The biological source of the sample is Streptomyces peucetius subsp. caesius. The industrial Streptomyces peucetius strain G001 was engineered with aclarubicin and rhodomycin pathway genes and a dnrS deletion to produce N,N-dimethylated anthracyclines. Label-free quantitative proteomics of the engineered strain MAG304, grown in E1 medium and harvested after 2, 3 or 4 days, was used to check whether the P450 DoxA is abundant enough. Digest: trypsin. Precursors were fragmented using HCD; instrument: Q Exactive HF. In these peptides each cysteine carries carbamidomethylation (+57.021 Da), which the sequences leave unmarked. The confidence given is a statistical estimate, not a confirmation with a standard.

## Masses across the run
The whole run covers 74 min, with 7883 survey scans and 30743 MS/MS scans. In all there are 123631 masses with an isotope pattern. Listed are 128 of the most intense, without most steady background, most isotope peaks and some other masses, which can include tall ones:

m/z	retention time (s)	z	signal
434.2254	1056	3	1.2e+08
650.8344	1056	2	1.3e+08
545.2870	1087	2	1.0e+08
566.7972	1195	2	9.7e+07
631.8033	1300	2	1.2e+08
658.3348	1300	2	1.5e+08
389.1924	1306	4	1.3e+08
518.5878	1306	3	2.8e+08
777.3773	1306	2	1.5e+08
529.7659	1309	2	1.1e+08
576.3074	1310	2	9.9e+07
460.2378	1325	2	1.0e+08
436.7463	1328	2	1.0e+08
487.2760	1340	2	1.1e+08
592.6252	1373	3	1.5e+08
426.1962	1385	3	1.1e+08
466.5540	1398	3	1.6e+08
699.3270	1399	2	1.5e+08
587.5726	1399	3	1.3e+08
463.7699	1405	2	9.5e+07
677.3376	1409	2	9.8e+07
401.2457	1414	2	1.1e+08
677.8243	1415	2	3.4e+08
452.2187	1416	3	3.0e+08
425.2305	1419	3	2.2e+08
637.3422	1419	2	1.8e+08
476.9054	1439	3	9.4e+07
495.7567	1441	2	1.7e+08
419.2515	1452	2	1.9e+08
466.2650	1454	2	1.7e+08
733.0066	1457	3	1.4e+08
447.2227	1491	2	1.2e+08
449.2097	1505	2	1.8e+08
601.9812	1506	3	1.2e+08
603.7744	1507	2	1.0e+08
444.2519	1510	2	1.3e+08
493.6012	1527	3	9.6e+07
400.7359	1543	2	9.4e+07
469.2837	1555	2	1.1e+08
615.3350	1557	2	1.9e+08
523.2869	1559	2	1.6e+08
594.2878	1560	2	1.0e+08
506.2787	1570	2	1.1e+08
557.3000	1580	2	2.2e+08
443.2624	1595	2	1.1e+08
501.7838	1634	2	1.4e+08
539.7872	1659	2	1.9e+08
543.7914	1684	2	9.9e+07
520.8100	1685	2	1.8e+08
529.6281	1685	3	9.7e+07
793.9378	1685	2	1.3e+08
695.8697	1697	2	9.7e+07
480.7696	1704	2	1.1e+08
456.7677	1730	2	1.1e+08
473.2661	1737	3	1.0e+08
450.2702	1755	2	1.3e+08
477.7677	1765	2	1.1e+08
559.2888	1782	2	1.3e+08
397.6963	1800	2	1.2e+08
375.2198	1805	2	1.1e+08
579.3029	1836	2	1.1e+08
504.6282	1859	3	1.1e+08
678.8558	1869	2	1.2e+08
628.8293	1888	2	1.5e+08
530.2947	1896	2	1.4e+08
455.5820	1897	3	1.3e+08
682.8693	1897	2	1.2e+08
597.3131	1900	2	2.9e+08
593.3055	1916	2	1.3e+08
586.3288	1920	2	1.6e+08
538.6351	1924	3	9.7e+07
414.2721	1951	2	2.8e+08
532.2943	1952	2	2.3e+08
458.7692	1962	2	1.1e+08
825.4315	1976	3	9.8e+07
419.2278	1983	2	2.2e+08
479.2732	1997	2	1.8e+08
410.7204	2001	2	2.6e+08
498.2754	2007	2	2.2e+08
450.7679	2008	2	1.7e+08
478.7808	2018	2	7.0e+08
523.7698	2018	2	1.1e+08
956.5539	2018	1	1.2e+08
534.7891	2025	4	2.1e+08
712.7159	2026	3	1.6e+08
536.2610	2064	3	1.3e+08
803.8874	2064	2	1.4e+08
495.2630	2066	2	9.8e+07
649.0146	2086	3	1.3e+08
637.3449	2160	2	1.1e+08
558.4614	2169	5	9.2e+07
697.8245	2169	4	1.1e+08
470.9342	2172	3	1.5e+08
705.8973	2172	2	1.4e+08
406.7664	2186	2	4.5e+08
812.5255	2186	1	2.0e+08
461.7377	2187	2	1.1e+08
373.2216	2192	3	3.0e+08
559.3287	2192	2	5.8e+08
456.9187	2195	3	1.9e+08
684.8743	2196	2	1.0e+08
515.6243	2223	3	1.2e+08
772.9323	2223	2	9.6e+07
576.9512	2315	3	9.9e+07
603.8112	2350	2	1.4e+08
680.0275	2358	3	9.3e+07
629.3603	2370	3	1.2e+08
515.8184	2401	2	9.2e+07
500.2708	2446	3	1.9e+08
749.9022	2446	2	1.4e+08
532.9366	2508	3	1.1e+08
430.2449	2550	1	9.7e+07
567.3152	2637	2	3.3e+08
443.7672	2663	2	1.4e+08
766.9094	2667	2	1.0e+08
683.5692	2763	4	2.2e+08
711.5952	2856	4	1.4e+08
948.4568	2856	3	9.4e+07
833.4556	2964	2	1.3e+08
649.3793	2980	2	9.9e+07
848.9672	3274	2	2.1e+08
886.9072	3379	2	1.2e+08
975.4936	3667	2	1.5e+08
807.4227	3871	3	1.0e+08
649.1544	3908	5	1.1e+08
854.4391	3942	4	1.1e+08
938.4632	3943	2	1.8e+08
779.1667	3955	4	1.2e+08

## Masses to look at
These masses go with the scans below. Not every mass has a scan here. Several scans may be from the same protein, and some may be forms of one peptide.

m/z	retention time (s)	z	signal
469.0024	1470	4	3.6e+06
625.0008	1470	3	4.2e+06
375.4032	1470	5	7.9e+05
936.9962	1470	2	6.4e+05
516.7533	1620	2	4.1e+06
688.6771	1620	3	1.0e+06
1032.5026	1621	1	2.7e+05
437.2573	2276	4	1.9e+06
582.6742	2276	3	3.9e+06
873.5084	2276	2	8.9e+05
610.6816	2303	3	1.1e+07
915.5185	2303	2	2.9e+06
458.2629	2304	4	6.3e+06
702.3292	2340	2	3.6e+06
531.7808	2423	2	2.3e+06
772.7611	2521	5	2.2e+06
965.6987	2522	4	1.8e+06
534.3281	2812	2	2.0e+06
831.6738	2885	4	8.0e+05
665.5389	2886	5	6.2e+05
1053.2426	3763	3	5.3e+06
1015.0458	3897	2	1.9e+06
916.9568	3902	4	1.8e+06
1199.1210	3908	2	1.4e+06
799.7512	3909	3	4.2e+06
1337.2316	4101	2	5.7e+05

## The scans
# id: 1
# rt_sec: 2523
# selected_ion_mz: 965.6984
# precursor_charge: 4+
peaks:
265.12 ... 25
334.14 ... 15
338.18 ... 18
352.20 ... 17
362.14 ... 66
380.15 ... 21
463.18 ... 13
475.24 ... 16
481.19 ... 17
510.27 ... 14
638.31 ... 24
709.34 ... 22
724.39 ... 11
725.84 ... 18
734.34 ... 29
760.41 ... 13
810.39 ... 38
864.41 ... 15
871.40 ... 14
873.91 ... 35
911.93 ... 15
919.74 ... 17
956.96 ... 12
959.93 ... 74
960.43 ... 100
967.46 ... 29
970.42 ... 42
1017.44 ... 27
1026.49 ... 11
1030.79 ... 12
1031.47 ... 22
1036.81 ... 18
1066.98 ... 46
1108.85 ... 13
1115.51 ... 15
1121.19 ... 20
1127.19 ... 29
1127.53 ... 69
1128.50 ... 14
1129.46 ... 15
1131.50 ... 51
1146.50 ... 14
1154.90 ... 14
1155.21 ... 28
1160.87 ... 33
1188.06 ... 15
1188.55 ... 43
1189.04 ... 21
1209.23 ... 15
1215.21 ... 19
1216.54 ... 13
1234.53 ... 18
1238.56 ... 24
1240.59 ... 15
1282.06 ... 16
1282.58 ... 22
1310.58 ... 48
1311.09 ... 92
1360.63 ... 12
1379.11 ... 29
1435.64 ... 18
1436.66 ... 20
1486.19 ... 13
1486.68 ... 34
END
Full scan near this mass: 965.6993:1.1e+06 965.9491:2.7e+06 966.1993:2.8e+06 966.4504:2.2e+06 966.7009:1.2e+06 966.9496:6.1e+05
Annotated peaks: y2+ +YR (338.18), y3+ +H (475.24), y4+ +Y (638.31), y5+ +A (709.34), y6+ +T (810.39), y7+ +C (970.42), y9+ +TY (1234.53), y14++ (873.91), y16++ +GD (959.93), y17++ +D (1017.44), y18++ +V (1066.98), y19++ +E (1131.50), y20++ +I (1188.06), y21++ +T (1238.56), y22++ +S (1282.06), y23++ +G (1310.58), y24++ +H (1379.11), y24+++ (919.74), y25++ +L (1435.64), y26++ +T (1486.19), y27+++ +H (1036.81), y30+++ +GTL (1127.19), y31+++ +T (1160.87), y32+++ +Y (1215.21), b3+ +DTY (380.15), b4+ +T (481.19), b11+ (1240.59), b16++ (864.41), y9-H2O+ (1216.54), b3-H2O+ (362.14), b4-H2O+ (463.18), b7-H2O+ (734.34), b8-H2O+ (871.40), b27-H2O++ (1436.66), int(TY) (265.12), int(TLH) (352.20), y16++ M+1 (960.43), y30+++ M+1 (1127.53), y23++ M+1 (1311.09)
First choice: DTYTGTLHTLHGSTIEVDGDRAGVETYCTAYHYR (confidence 0.99)

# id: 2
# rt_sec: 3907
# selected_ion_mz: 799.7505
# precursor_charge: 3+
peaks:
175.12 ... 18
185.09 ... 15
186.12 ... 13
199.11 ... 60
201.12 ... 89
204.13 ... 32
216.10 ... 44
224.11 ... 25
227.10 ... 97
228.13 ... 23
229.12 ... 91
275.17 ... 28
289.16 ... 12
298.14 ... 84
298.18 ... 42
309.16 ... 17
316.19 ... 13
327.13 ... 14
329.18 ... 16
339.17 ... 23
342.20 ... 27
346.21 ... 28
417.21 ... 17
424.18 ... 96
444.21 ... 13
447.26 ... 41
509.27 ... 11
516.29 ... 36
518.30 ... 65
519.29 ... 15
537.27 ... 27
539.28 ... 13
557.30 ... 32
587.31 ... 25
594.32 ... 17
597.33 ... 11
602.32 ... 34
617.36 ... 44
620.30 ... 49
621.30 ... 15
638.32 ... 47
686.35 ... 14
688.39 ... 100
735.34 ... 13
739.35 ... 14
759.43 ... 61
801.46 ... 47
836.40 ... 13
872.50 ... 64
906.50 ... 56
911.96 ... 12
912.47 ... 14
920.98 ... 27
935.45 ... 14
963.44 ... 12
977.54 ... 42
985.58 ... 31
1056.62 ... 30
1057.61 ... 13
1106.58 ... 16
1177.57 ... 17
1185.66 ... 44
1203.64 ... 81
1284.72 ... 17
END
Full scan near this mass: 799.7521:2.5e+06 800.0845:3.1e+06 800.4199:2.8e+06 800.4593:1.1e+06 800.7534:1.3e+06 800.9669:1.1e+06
Annotated peaks: y2+ +GK (204.13), y3+ +A (275.17), y4+ +A (346.21), y5+ +T (447.26), y6+ +A (518.30), y7+ +V (617.36), y9+ +AA (759.43), y10+ +F (906.50), y11+ +A (977.54), y12+ +E (1106.58), y13+ +P (1203.64), y13++ (602.32), y19++ (920.98), b2+ +DL (229.12), b3+ +I (342.20), b5+ +NT (557.30), y2-H2O+ (186.12), y4-NH3+ (329.18), y19-NH3++ (912.47), b5-H2O+ (539.28), b9-NH3+ (963.44), b11-NH3+ (1177.57), a2+ (201.12), int(TP) (199.11), int(NT) (216.10), int(PE) (227.10), int(IN) (228.13), int(PEA) (298.14), int(PPN) (309.16), int(PND) (327.13), int(PPND) (424.18), int(NDLT) (444.21), int(PPNDL) (537.27), int(PPNDLT) (638.32)
First choice: DLINTPPNDLTPEAFAAVATAAGK (confidence 0.99)

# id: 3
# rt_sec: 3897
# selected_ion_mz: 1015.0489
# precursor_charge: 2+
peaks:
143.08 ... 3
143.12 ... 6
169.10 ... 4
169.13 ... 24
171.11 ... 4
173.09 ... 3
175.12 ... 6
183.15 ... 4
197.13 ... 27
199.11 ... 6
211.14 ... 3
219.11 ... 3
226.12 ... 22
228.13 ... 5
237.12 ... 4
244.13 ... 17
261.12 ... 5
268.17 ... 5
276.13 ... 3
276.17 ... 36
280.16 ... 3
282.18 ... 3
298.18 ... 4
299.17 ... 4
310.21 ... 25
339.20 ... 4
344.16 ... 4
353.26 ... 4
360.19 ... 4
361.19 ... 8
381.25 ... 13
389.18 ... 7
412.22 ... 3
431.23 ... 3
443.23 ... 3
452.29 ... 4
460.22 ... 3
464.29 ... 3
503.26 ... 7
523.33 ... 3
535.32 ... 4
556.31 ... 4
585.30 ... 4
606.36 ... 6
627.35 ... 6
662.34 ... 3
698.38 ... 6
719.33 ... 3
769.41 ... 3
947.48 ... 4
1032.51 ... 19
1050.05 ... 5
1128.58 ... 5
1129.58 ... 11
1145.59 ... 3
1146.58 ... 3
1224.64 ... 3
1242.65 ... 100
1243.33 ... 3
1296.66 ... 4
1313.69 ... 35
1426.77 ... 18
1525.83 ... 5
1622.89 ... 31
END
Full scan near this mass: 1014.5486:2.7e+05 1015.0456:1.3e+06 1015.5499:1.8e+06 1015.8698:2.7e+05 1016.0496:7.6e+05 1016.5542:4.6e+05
Annotated peaks: y1+ +R (175.12), y2+ +T (276.17), y9+ (1032.51), y10+ +L (1145.59), y11+ +P (1242.65), y12+ +A (1313.69), y13+ +L (1426.77), y14+ +V (1525.83), y15+ +P (1622.89), b2+ +AA (143.08), b3+ +T (244.13), y11-H2O+ (1224.64), y12-NH3+ (1296.66), b3-H2O+ (226.12), b4-H2O+ (389.18), b6-H2O+ (585.30), b7-H2O+ (698.38), int(GL-CO) (143.12), int(AP) (169.10), int(PV-CO) (169.13), int(GL) (171.11), int(AT) (173.09), int(PL-CO) (183.15), int(PV) (197.13), int(PL) (211.14), int(YP) (261.12), int(LPS-H2O) (280.16), int(LAP) (282.18), int(LPS) (298.18), int(PVL) (310.21), int(YPV) (360.19), int(PVLA) (381.25), y10+ M+1 (1146.58)
First choice: AATYPVLAPLPSWGLTDTR (confidence 0.99)

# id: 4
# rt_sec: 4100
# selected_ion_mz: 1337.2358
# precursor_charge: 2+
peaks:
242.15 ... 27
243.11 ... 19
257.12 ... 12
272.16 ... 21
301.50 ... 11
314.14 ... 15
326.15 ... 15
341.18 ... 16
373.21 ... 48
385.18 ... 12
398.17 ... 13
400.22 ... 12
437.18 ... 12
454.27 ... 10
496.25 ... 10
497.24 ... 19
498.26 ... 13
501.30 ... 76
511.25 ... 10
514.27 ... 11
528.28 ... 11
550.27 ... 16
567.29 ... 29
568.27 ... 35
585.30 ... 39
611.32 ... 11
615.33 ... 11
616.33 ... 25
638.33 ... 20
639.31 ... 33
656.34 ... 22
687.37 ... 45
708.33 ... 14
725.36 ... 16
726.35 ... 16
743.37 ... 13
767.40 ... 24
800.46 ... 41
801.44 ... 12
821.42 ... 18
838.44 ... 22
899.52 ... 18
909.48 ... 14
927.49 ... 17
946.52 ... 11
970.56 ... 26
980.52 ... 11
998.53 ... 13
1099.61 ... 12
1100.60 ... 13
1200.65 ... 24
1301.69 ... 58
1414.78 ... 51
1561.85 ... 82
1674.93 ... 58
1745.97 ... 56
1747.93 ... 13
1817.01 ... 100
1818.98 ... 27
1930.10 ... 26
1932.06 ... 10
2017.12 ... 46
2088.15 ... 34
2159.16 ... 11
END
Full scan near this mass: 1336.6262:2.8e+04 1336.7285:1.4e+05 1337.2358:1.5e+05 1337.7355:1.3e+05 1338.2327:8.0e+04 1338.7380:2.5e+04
Annotated peaks: no assignments
First choice: no peptide assigned

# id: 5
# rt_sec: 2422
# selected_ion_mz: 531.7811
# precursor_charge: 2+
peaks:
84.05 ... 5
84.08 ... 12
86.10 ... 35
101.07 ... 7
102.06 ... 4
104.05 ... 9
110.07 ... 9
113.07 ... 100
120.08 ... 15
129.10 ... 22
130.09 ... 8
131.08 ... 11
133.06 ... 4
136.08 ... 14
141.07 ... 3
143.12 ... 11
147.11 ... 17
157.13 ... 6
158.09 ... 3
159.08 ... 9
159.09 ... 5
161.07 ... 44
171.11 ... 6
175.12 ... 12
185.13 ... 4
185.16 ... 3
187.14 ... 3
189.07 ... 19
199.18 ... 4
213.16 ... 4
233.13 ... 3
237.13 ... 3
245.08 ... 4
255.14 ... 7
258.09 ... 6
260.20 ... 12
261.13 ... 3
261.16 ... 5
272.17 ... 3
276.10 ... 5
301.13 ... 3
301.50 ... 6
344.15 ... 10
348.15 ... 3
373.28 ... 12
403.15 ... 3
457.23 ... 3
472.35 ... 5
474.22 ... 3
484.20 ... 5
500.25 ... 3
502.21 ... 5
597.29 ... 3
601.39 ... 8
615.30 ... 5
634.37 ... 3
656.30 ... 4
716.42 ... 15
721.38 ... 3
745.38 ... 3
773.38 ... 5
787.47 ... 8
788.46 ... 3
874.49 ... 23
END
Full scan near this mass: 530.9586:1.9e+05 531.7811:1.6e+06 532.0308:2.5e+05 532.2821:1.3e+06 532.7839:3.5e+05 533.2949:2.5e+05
Annotated peaks: y1+ +K (147.11), y2+ +L (260.20), y3+ +L (373.28), y4+ +V (472.35), y5+ +E (601.39), y6+ +D (716.42), y7+ +A (787.47), y8+ +S (874.49), b2+ +GM (189.07), b3+ +S (276.10), y1-H2O+ (129.10), y1-NH3+ (130.09), b3-H2O+ (258.09), a2+ (161.07), int(DEV) (344.15), int(SADE) (403.15), int(DEVL) (457.23), Imm-E-H2O (84.05), Imm-K-NH3 (84.08), Imm-L/I (86.10), Imm-E (102.06), Imm-M (104.05)
First choice: GMSADEVLLK (confidence 0.99)

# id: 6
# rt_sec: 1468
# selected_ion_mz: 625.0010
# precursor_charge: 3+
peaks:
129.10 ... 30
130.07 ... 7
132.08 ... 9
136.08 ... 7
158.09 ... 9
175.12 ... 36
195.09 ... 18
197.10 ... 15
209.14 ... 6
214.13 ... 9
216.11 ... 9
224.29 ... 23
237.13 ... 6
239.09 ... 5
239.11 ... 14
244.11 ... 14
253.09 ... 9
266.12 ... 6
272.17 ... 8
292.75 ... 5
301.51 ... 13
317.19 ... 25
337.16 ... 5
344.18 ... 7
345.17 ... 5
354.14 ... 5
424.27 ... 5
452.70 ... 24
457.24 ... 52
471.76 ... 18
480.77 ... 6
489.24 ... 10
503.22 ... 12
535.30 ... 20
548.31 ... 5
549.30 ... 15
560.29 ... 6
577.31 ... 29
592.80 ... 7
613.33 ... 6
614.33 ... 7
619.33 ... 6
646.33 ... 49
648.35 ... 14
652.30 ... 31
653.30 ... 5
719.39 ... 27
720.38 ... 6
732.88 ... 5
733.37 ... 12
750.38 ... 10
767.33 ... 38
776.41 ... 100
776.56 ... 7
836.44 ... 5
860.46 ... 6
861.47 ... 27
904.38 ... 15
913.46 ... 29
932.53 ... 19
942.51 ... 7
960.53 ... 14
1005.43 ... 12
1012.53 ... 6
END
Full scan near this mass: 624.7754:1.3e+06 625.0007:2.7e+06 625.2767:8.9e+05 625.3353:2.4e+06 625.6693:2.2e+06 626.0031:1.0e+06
Annotated peaks: y1+ +R (175.12), y5+ (577.31), y6+ +A (648.35), y7+ +A (719.39), y8+ +G (776.41), y9+ +H (913.46), y9++ (457.24), y10+ +V (1012.53), y12++ +SK (614.33), b2+ +GR (214.13), b6+ (646.33), b7+ +S (733.37), b8+ +K (861.47), b9+ +V (960.53), b9++ (480.77), b10++ +H (549.30), b12++ +GA (613.33), b15++ +APA (732.88), y1-NH3+ (158.09), y5-NH3+ (560.29), b2-NH3+ (197.10), b3-NH3+ (344.18), b9-H2O+ (942.51), b9-H2O++ (471.76), a9+ (932.53), prec-NH3+++ (619.33), int(HG) (195.09), int(VH-CO) (209.14), int(VH) (237.13), int(HGA) (266.12), int(HGAA) (337.16), Imm-Y (136.08)
First choice: GRFVADSKVHGAAPAAYR (confidence 0.99)

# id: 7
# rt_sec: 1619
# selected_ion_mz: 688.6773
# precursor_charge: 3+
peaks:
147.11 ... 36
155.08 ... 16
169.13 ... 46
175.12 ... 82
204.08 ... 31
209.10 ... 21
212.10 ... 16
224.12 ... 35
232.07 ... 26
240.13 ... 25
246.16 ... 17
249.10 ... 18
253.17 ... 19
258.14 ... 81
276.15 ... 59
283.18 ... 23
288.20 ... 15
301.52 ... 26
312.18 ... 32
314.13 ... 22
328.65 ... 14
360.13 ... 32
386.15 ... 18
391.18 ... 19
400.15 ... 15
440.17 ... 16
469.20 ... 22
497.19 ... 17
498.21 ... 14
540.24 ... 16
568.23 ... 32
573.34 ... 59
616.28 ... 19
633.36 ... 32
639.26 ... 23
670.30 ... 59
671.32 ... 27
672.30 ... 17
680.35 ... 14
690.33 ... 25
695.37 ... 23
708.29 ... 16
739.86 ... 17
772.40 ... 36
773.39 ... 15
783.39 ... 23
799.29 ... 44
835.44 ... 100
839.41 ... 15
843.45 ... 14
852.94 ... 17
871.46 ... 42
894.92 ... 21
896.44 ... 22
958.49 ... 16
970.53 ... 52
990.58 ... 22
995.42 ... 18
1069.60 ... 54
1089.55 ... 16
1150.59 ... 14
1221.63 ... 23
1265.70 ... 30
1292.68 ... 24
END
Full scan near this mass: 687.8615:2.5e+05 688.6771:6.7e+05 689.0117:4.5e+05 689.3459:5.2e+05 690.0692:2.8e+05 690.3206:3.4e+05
Annotated peaks: y1+ +K (147.11), y2+ +E (276.15), y3+ +D (391.18), y6+ +PAG (616.28), y7+ +R (772.40), y8+ +V (871.46), y9+ +V (970.53), y10+ +V (1069.60), y12+ +PV (1265.70), y12++ (633.36), y16++ (852.94), b2+ +CA (232.07), b3+ +Q (360.13), b4+ +H (497.19), b4++ (249.10), b5+ +A (568.23), b6+ +A (639.26), b7+ +C (799.29), b7++ (400.15), b9+ +PV (995.42), b9++ (498.21), b14++ (773.39), b17++ +AGD (894.92), y2-H2O+ (258.14), b8-NH3++ (440.17), a2+ (204.08), a4+ (469.20), int(HA) (209.10)
First choice: CAQHAACPVVVVRPAGDEK (confidence 0.99)

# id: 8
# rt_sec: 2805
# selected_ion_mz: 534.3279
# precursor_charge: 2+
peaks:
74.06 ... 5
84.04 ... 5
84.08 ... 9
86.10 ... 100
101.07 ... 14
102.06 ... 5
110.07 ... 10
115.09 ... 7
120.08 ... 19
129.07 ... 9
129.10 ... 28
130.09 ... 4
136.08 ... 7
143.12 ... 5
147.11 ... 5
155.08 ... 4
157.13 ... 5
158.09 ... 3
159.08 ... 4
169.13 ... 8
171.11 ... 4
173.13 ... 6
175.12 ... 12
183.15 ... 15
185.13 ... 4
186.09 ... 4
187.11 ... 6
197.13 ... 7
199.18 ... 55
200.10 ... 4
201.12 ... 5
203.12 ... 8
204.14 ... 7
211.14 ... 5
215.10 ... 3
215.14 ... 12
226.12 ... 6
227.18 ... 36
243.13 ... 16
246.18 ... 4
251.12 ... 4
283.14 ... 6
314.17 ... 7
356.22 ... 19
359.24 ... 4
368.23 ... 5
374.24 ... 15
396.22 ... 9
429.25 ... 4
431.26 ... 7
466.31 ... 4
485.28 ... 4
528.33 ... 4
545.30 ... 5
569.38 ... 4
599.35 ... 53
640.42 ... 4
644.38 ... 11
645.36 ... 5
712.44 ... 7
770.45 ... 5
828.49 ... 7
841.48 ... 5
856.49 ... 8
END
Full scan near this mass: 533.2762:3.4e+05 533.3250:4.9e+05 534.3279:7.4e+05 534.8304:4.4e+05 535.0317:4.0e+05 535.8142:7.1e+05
Annotated peaks: no assignments
First choice: unassigned

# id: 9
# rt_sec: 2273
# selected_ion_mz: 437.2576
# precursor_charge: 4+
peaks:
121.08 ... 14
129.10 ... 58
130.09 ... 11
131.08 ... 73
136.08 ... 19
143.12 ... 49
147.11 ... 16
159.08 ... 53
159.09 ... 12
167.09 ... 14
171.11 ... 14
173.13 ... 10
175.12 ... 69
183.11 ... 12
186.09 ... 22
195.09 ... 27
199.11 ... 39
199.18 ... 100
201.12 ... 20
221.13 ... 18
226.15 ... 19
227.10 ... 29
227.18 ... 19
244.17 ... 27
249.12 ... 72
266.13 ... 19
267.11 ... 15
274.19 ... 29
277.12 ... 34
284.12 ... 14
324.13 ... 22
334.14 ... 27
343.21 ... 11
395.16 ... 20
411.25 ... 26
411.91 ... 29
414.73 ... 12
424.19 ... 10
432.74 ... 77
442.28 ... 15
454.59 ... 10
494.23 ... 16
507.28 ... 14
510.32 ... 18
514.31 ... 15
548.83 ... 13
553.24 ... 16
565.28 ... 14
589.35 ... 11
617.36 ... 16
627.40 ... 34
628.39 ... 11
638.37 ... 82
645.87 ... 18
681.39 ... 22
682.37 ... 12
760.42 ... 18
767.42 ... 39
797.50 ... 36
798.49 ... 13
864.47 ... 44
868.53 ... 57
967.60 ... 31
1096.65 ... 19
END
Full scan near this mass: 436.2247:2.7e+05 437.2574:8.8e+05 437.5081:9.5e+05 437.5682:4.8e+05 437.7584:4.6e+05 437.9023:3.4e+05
Annotated peaks: y1+ +K (147.11), y2+ +P (244.17), y4+ +RN (514.31), y5+ +I (627.40), y7+ +GI (797.50), y8+ +A (868.53), y9+ +V (967.60), y10+ +E (1096.65), y10++ (548.83), y11++ +H (617.36), y11+++ (411.91), y12++ +G (645.87), y13++ +A (681.39), y13+++ (454.59), y15++ +SA (760.42), y15+++ (507.28), b2+ +LL (227.18), y1-H2O+ (129.10), y1-NH3+ (130.09), y2-H2O+ (226.15), a2+ (199.18), int(AGH) (266.13), int(GHE) (324.13), int(AGHE) (395.16)
First choice: LLSAAGHEVAGIIRNPK (confidence 0.99)

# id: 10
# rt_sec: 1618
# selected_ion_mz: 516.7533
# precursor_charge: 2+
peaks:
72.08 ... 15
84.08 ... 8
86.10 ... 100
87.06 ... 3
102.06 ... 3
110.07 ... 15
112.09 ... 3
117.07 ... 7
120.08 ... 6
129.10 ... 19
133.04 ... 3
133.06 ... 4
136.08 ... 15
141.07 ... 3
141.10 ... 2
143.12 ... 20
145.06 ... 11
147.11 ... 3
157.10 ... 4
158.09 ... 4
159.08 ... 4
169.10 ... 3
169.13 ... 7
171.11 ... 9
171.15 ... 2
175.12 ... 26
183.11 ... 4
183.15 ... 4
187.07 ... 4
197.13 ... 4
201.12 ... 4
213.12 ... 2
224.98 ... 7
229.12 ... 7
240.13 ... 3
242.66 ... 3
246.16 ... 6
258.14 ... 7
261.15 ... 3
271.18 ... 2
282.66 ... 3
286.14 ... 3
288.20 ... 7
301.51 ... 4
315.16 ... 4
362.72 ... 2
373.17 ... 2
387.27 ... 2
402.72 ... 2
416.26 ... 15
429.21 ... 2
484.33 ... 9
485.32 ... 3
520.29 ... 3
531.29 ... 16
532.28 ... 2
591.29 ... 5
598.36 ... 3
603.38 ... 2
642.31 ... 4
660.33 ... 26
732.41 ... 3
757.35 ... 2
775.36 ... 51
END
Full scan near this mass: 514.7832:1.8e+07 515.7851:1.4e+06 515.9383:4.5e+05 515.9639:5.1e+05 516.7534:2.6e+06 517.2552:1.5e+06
Annotated peaks: y1+ +R (175.12), y2+ +L (288.20), y3+ +Q (416.26), y4+ +D (531.29), y5+ +E (660.33), y6+ +D (775.36), b2+ +SG (145.06), b3+ +L (258.14), b4+ +D (373.17), y1-NH3+ (158.09), y2-NH3+ (271.18), y6-H2O+ (757.35), b3-H2O+ (240.13), a2+ (117.07), int(GL-CO) (143.12), int(GL) (171.11), int(LD-CO) (201.12), int(LD) (229.12), Imm-L/I (86.10), Imm-E (102.06), Imm-R-NH3 (112.09)
First choice: SGLDEDQLR (confidence 0.99)

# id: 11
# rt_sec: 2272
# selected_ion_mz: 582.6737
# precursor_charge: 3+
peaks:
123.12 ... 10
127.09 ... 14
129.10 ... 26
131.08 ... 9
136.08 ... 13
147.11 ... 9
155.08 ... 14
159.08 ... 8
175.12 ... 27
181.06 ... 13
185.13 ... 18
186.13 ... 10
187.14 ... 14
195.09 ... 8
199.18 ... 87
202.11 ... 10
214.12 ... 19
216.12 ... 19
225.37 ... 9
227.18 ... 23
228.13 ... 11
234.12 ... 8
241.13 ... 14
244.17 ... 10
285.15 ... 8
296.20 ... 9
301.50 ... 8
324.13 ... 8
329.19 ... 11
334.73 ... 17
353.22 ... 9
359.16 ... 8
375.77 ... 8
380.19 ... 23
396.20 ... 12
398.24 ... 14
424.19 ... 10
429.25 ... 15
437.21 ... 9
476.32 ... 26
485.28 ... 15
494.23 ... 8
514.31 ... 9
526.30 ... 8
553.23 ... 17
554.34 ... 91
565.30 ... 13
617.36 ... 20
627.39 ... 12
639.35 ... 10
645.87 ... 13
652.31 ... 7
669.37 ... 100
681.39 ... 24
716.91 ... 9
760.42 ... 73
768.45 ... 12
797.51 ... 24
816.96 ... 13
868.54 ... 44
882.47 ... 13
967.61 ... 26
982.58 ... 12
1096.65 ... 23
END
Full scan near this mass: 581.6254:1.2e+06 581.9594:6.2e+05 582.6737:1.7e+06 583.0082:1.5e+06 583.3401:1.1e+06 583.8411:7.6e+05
The same neutral mass as scan 9, in a different charge state and at about the same time. The peaks in common include scan 9's y7+, y8+, y9+, y10+, y11++, y12++, y13++ and y15++.
Annotated peaks: y1+ +K (147.11), y2+ +P (244.17), y4+ +RN (514.31), y5+ +I (627.39), y7+ +GI (797.51), y8+ +A (868.54), y9+ +V (967.61), y10+ +E (1096.65), y11++ +H (617.36), y12++ +G (645.87), y13++ +A (681.39), y14++ +A (716.91), y15++ +S (760.42), y16++ +L (816.96), b2+ +LL (227.18), y1-H2O+ (129.10), b3-H2O+ (296.20), a2+ (199.18), int(VAG) (228.13), int(GHE) (324.13), int(HEVA) (437.21)
First choice: LLSAAGHEVAGIIRNPK (confidence 0.99)
Likely also present: IAVNVPSGVPGR (2+), giving y1+ (175.12), b2+ (185.13), y3+ (329.19), b4+ (398.24), y5+ (485.28), y7+ (669.37), y9+ (882.47)

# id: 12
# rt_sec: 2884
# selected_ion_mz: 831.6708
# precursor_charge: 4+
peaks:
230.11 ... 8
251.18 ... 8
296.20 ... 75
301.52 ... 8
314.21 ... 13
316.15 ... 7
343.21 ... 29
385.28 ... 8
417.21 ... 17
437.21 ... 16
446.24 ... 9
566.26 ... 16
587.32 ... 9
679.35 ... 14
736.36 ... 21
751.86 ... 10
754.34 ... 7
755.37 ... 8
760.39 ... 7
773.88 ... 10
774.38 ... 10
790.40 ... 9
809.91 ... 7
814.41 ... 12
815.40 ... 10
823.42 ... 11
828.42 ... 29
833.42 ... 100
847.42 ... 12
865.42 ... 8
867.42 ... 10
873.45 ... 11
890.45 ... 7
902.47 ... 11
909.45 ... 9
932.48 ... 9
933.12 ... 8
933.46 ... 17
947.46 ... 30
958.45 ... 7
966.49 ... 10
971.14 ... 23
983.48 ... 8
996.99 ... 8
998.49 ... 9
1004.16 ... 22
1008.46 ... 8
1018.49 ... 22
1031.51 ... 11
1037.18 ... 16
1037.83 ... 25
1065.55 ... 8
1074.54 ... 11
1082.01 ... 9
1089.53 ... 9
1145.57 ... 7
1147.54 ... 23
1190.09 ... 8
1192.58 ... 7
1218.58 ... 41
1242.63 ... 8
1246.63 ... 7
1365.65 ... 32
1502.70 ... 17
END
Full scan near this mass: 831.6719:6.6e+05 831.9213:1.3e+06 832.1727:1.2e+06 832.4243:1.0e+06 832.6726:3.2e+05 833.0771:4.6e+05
Annotated peaks: y3+ +FDR (437.21), y4+ +E (566.26), y5+ +L (679.35), y6+ +G (736.36), y7+ +P (833.42), y7++ (417.21), y8+ +N (947.46), y9+ +A (1018.49), y10+ +E (1147.54), y11+ +A (1218.58), y12+ +F (1365.65), y13+ +H (1502.70), y13++ (751.86), y21++ (1192.58), y22+++ +R (847.42), y24+++ +AD (909.45), y25+++ +A (933.12), y26+++ +N (971.14), y27+++ +V (1004.16), y28+++ +V (1037.18), b3+ +LTV (314.21), y7-H2O+ (815.40), b3-H2O+ (296.20), b17-H2O++ (902.47), y25+++ M+1 (933.46)
First choice: LTVVNAADRPVQIGSHYHFAEANPGLEFDR (confidence 0.99)

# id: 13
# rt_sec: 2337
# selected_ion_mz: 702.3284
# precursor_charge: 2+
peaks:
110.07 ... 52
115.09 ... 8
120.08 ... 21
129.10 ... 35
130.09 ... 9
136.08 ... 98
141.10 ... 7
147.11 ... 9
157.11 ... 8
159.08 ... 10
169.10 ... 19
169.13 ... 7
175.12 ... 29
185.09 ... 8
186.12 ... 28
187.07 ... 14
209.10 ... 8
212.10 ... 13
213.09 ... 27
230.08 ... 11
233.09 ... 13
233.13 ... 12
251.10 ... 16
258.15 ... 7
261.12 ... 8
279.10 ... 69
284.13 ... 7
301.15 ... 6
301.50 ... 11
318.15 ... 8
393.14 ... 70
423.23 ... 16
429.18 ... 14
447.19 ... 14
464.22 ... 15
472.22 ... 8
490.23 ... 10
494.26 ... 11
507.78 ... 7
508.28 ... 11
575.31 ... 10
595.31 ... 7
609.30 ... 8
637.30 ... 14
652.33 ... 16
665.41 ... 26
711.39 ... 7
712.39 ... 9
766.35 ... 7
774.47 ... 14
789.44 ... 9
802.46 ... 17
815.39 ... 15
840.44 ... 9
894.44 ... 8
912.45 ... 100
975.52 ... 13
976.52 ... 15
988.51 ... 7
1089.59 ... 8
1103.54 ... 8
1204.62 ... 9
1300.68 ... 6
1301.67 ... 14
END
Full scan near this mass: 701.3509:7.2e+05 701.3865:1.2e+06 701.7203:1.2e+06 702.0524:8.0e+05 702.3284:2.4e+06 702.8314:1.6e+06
Annotated peaks: y1+ +K (147.11), y3+ +FE (423.23), y4+ +A (494.26), y5+ +T (595.31), y6+ +G (652.33), y7+ +Y (815.39), y8+ +P (912.45), b2+ +YD (279.10), b3+ +N (393.14), y1-H2O+ (129.10), y1-NH3+ (130.09), y2-H2O+ (258.15), y8-H2O+ (894.44), a2+ (251.10), int(GT) (159.08), int(DN) (230.08), int(PY-CO) (233.13), int(PY) (261.12), int(PYG) (318.15), int(PYGTA) (490.23), int(PYGTAF) (637.30), Imm-F (120.08), Imm-Y (136.08)
First choice: YDNVPYGTAFEK (confidence 0.99)

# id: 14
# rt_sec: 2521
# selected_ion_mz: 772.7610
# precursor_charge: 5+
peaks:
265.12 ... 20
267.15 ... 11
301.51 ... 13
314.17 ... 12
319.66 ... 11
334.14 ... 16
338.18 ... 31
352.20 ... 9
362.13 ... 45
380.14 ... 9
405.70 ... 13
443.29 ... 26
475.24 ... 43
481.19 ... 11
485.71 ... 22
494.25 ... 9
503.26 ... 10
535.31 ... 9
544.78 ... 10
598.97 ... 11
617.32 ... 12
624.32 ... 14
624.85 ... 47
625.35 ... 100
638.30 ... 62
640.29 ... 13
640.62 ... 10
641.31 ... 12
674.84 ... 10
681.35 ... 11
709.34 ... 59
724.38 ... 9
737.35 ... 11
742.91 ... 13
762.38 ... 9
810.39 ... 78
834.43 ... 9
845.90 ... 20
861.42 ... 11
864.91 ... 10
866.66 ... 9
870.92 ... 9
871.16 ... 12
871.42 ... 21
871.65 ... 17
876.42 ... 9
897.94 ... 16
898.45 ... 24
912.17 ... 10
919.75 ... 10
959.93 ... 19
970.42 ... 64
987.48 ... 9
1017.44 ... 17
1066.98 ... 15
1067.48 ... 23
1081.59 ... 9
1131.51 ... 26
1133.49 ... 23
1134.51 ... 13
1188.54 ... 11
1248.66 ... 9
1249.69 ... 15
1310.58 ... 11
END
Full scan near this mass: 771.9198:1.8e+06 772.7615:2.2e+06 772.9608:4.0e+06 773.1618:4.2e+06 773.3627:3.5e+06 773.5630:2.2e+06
The same neutral mass as scan 1, at another charge and at about the same time. Recurring here: that scan's y5+, y6+, y7+, y16++, y17++, y18++, y23++ and y24+++.
Annotated peaks: y2+ +YR (338.18), y3+ +H (475.24), y4+ +Y (638.30), y4++ (319.66), y5+ +A (709.34), y6+ +T (810.39), y6++ (405.70), y7+ +C (970.42), y7++ (485.71), y8+ +Y (1133.49), y16++ (959.93), y16+++ (640.29), y17++ +D (1017.44), y18++ +V (1066.98), y23++ (1310.58), y24+++ +H (919.75), b3+ +DTY (380.14), b4+ +T (481.19), b3-H2O+ (362.13), int(TY) (265.12), int(TLH) (352.20), y18++ M+1 (1067.48)
First choice: DTYTGTLHTLHGSTIEVDGDRAGVETYCTAYHYR (confidence 0.90)

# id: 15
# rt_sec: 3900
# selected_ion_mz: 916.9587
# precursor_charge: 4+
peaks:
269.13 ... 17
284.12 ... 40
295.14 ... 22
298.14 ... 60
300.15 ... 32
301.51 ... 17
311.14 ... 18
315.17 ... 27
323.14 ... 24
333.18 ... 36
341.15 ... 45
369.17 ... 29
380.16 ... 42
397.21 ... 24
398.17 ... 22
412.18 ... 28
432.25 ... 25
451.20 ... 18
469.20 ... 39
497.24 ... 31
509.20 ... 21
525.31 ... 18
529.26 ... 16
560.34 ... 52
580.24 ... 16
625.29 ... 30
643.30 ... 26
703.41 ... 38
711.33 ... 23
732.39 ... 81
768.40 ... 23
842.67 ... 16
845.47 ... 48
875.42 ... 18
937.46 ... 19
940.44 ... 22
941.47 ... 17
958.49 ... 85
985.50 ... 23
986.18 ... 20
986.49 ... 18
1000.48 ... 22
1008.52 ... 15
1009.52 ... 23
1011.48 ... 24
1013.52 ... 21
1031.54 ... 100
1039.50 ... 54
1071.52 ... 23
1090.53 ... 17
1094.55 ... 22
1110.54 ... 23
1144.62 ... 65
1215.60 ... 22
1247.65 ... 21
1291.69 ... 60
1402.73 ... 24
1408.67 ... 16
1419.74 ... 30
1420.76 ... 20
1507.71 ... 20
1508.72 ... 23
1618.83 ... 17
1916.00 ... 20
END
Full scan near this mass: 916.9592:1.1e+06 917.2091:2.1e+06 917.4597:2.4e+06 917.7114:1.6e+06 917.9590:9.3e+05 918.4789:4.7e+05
Annotated peaks: y3+ +EGK (333.18), y4+ +V (432.25), y5+ +K (560.34), y7+ +GD (732.39), y8+ +L (845.47), y10+ +DA (1031.54), y11+ +L (1144.62), y12+ +F (1291.69), y13+ +Q (1419.74), y15+ +AQ (1618.83), y18++ +PAE (958.49), y24++ (1215.60), y29+++ (985.50), b3+ +IEG (300.15), b4+ +P (397.21), b8+ (711.33), b19++ (875.42), y3-H2O+ (315.17), y10-H2O+ (1013.52), y13-NH3+ (1402.73), int(GPGG) (269.13), int(EGP) (284.12), int(EAP) (298.14), int(EGPG) (341.15), int(PGGEA) (412.18), int(PAEAQ) (497.24), int(PADLK) (525.31)
First choice: IEGPGGEAPADLKGGEGDVPAEAQQFLDALGDKVEGK (confidence 0.90)

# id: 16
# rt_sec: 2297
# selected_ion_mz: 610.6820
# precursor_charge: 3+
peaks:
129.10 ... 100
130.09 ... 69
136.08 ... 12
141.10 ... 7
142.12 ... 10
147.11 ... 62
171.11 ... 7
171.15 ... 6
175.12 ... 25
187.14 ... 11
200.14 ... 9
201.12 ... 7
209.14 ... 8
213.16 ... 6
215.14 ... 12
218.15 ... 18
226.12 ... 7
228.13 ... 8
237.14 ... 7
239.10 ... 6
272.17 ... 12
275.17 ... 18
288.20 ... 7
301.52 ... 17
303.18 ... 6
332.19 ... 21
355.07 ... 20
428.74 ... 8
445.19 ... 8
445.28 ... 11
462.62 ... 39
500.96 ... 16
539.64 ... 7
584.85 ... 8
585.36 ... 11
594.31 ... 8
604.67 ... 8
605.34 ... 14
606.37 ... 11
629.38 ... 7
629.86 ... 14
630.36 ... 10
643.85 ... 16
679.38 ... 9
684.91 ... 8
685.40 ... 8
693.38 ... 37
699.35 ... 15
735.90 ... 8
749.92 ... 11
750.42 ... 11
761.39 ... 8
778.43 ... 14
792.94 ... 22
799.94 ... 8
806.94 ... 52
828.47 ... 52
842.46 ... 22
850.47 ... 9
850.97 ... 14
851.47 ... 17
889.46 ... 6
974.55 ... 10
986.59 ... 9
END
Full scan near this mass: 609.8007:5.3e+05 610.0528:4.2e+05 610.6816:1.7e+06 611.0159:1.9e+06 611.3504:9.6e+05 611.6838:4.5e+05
Annotated peaks: y1+ +K (147.11), y2+ +A (218.15), y3+ +G (275.17), y4+ +G (332.19), y5+ +L (445.28), y14+++ (500.96), b2+ +LT (215.14), b4+ +DD (445.19), b7++ +VRR (428.74), b10++ +PYA (594.31), b11++ +V (643.85), b12++ +V (693.38), b13++ +L (749.92), b14++ +G (778.43), b15++ +G (806.94), b16++ +A (842.46), y1-H2O+ (129.10), y1-NH3+ (130.09), y2-H2O+ (200.14), y2-NH3+ (201.12), y13-NH3++ (684.91), y15-NH3++ (799.94), y16-NH3++ (850.47), a2+ (187.14), int(AV) (171.11), int(VL) (213.16), int(LGG) (228.13), Imm-Y (136.08), y16-NH3++ M+1 (850.97), y16-NH3++ M+2 (851.47)
First choice: LTDDVRRPYAVVLGGAK (confidence 0.85); LTEEARRPYAVVLGGAK (confidence 0.10)
Another sequence also explains some of the peaks.

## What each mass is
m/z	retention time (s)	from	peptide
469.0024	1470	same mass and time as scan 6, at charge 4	GRFVADSKVHGAAPAAYR
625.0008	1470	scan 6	GRFVADSKVHGAAPAAYR
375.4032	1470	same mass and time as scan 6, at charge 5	GRFVADSKVHGAAPAAYR
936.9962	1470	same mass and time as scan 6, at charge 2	GRFVADSKVHGAAPAAYR
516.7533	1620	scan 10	SGLDEDQLR
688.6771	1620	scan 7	CAQHAACPVVVVRPAGDEK
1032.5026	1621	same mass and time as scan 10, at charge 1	SGLDEDQLR
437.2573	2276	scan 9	LLSAAGHEVAGIIRNPK
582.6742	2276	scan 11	LLSAAGHEVAGIIRNPK
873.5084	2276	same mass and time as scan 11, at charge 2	LLSAAGHEVAGIIRNPK
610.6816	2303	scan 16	LTDDVRRPYAVVLGGAK
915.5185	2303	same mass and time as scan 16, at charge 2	LTDDVRRPYAVVLGGAK
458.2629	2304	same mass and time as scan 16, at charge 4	LTDDVRRPYAVVLGGAK
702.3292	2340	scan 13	YDNVPYGTAFEK
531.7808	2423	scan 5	GMSADEVLLK
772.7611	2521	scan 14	DTYTGTLHTLHGSTIEVDGDRAGVETYCTAYHYR
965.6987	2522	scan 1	DTYTGTLHTLHGSTIEVDGDRAGVETYCTAYHYR
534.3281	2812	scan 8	unknown
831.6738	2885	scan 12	LTVVNAADRPVQIGSHYHFAEANPGLEFDR
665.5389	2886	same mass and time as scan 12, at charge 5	LTVVNAADRPVQIGSHYHFAEANPGLEFDR
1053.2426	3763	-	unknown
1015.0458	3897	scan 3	AATYPVLAPLPSWGLTDTR
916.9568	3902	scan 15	IEGPGGEAPADLKGGEGDVPAEAQQFLDALGDKVEGK
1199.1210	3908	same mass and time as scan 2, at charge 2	DLINTPPNDLTPEAFAAVATAAGK
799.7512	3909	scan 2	DLINTPPNDLTPEAFAAVATAAGK
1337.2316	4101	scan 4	unknown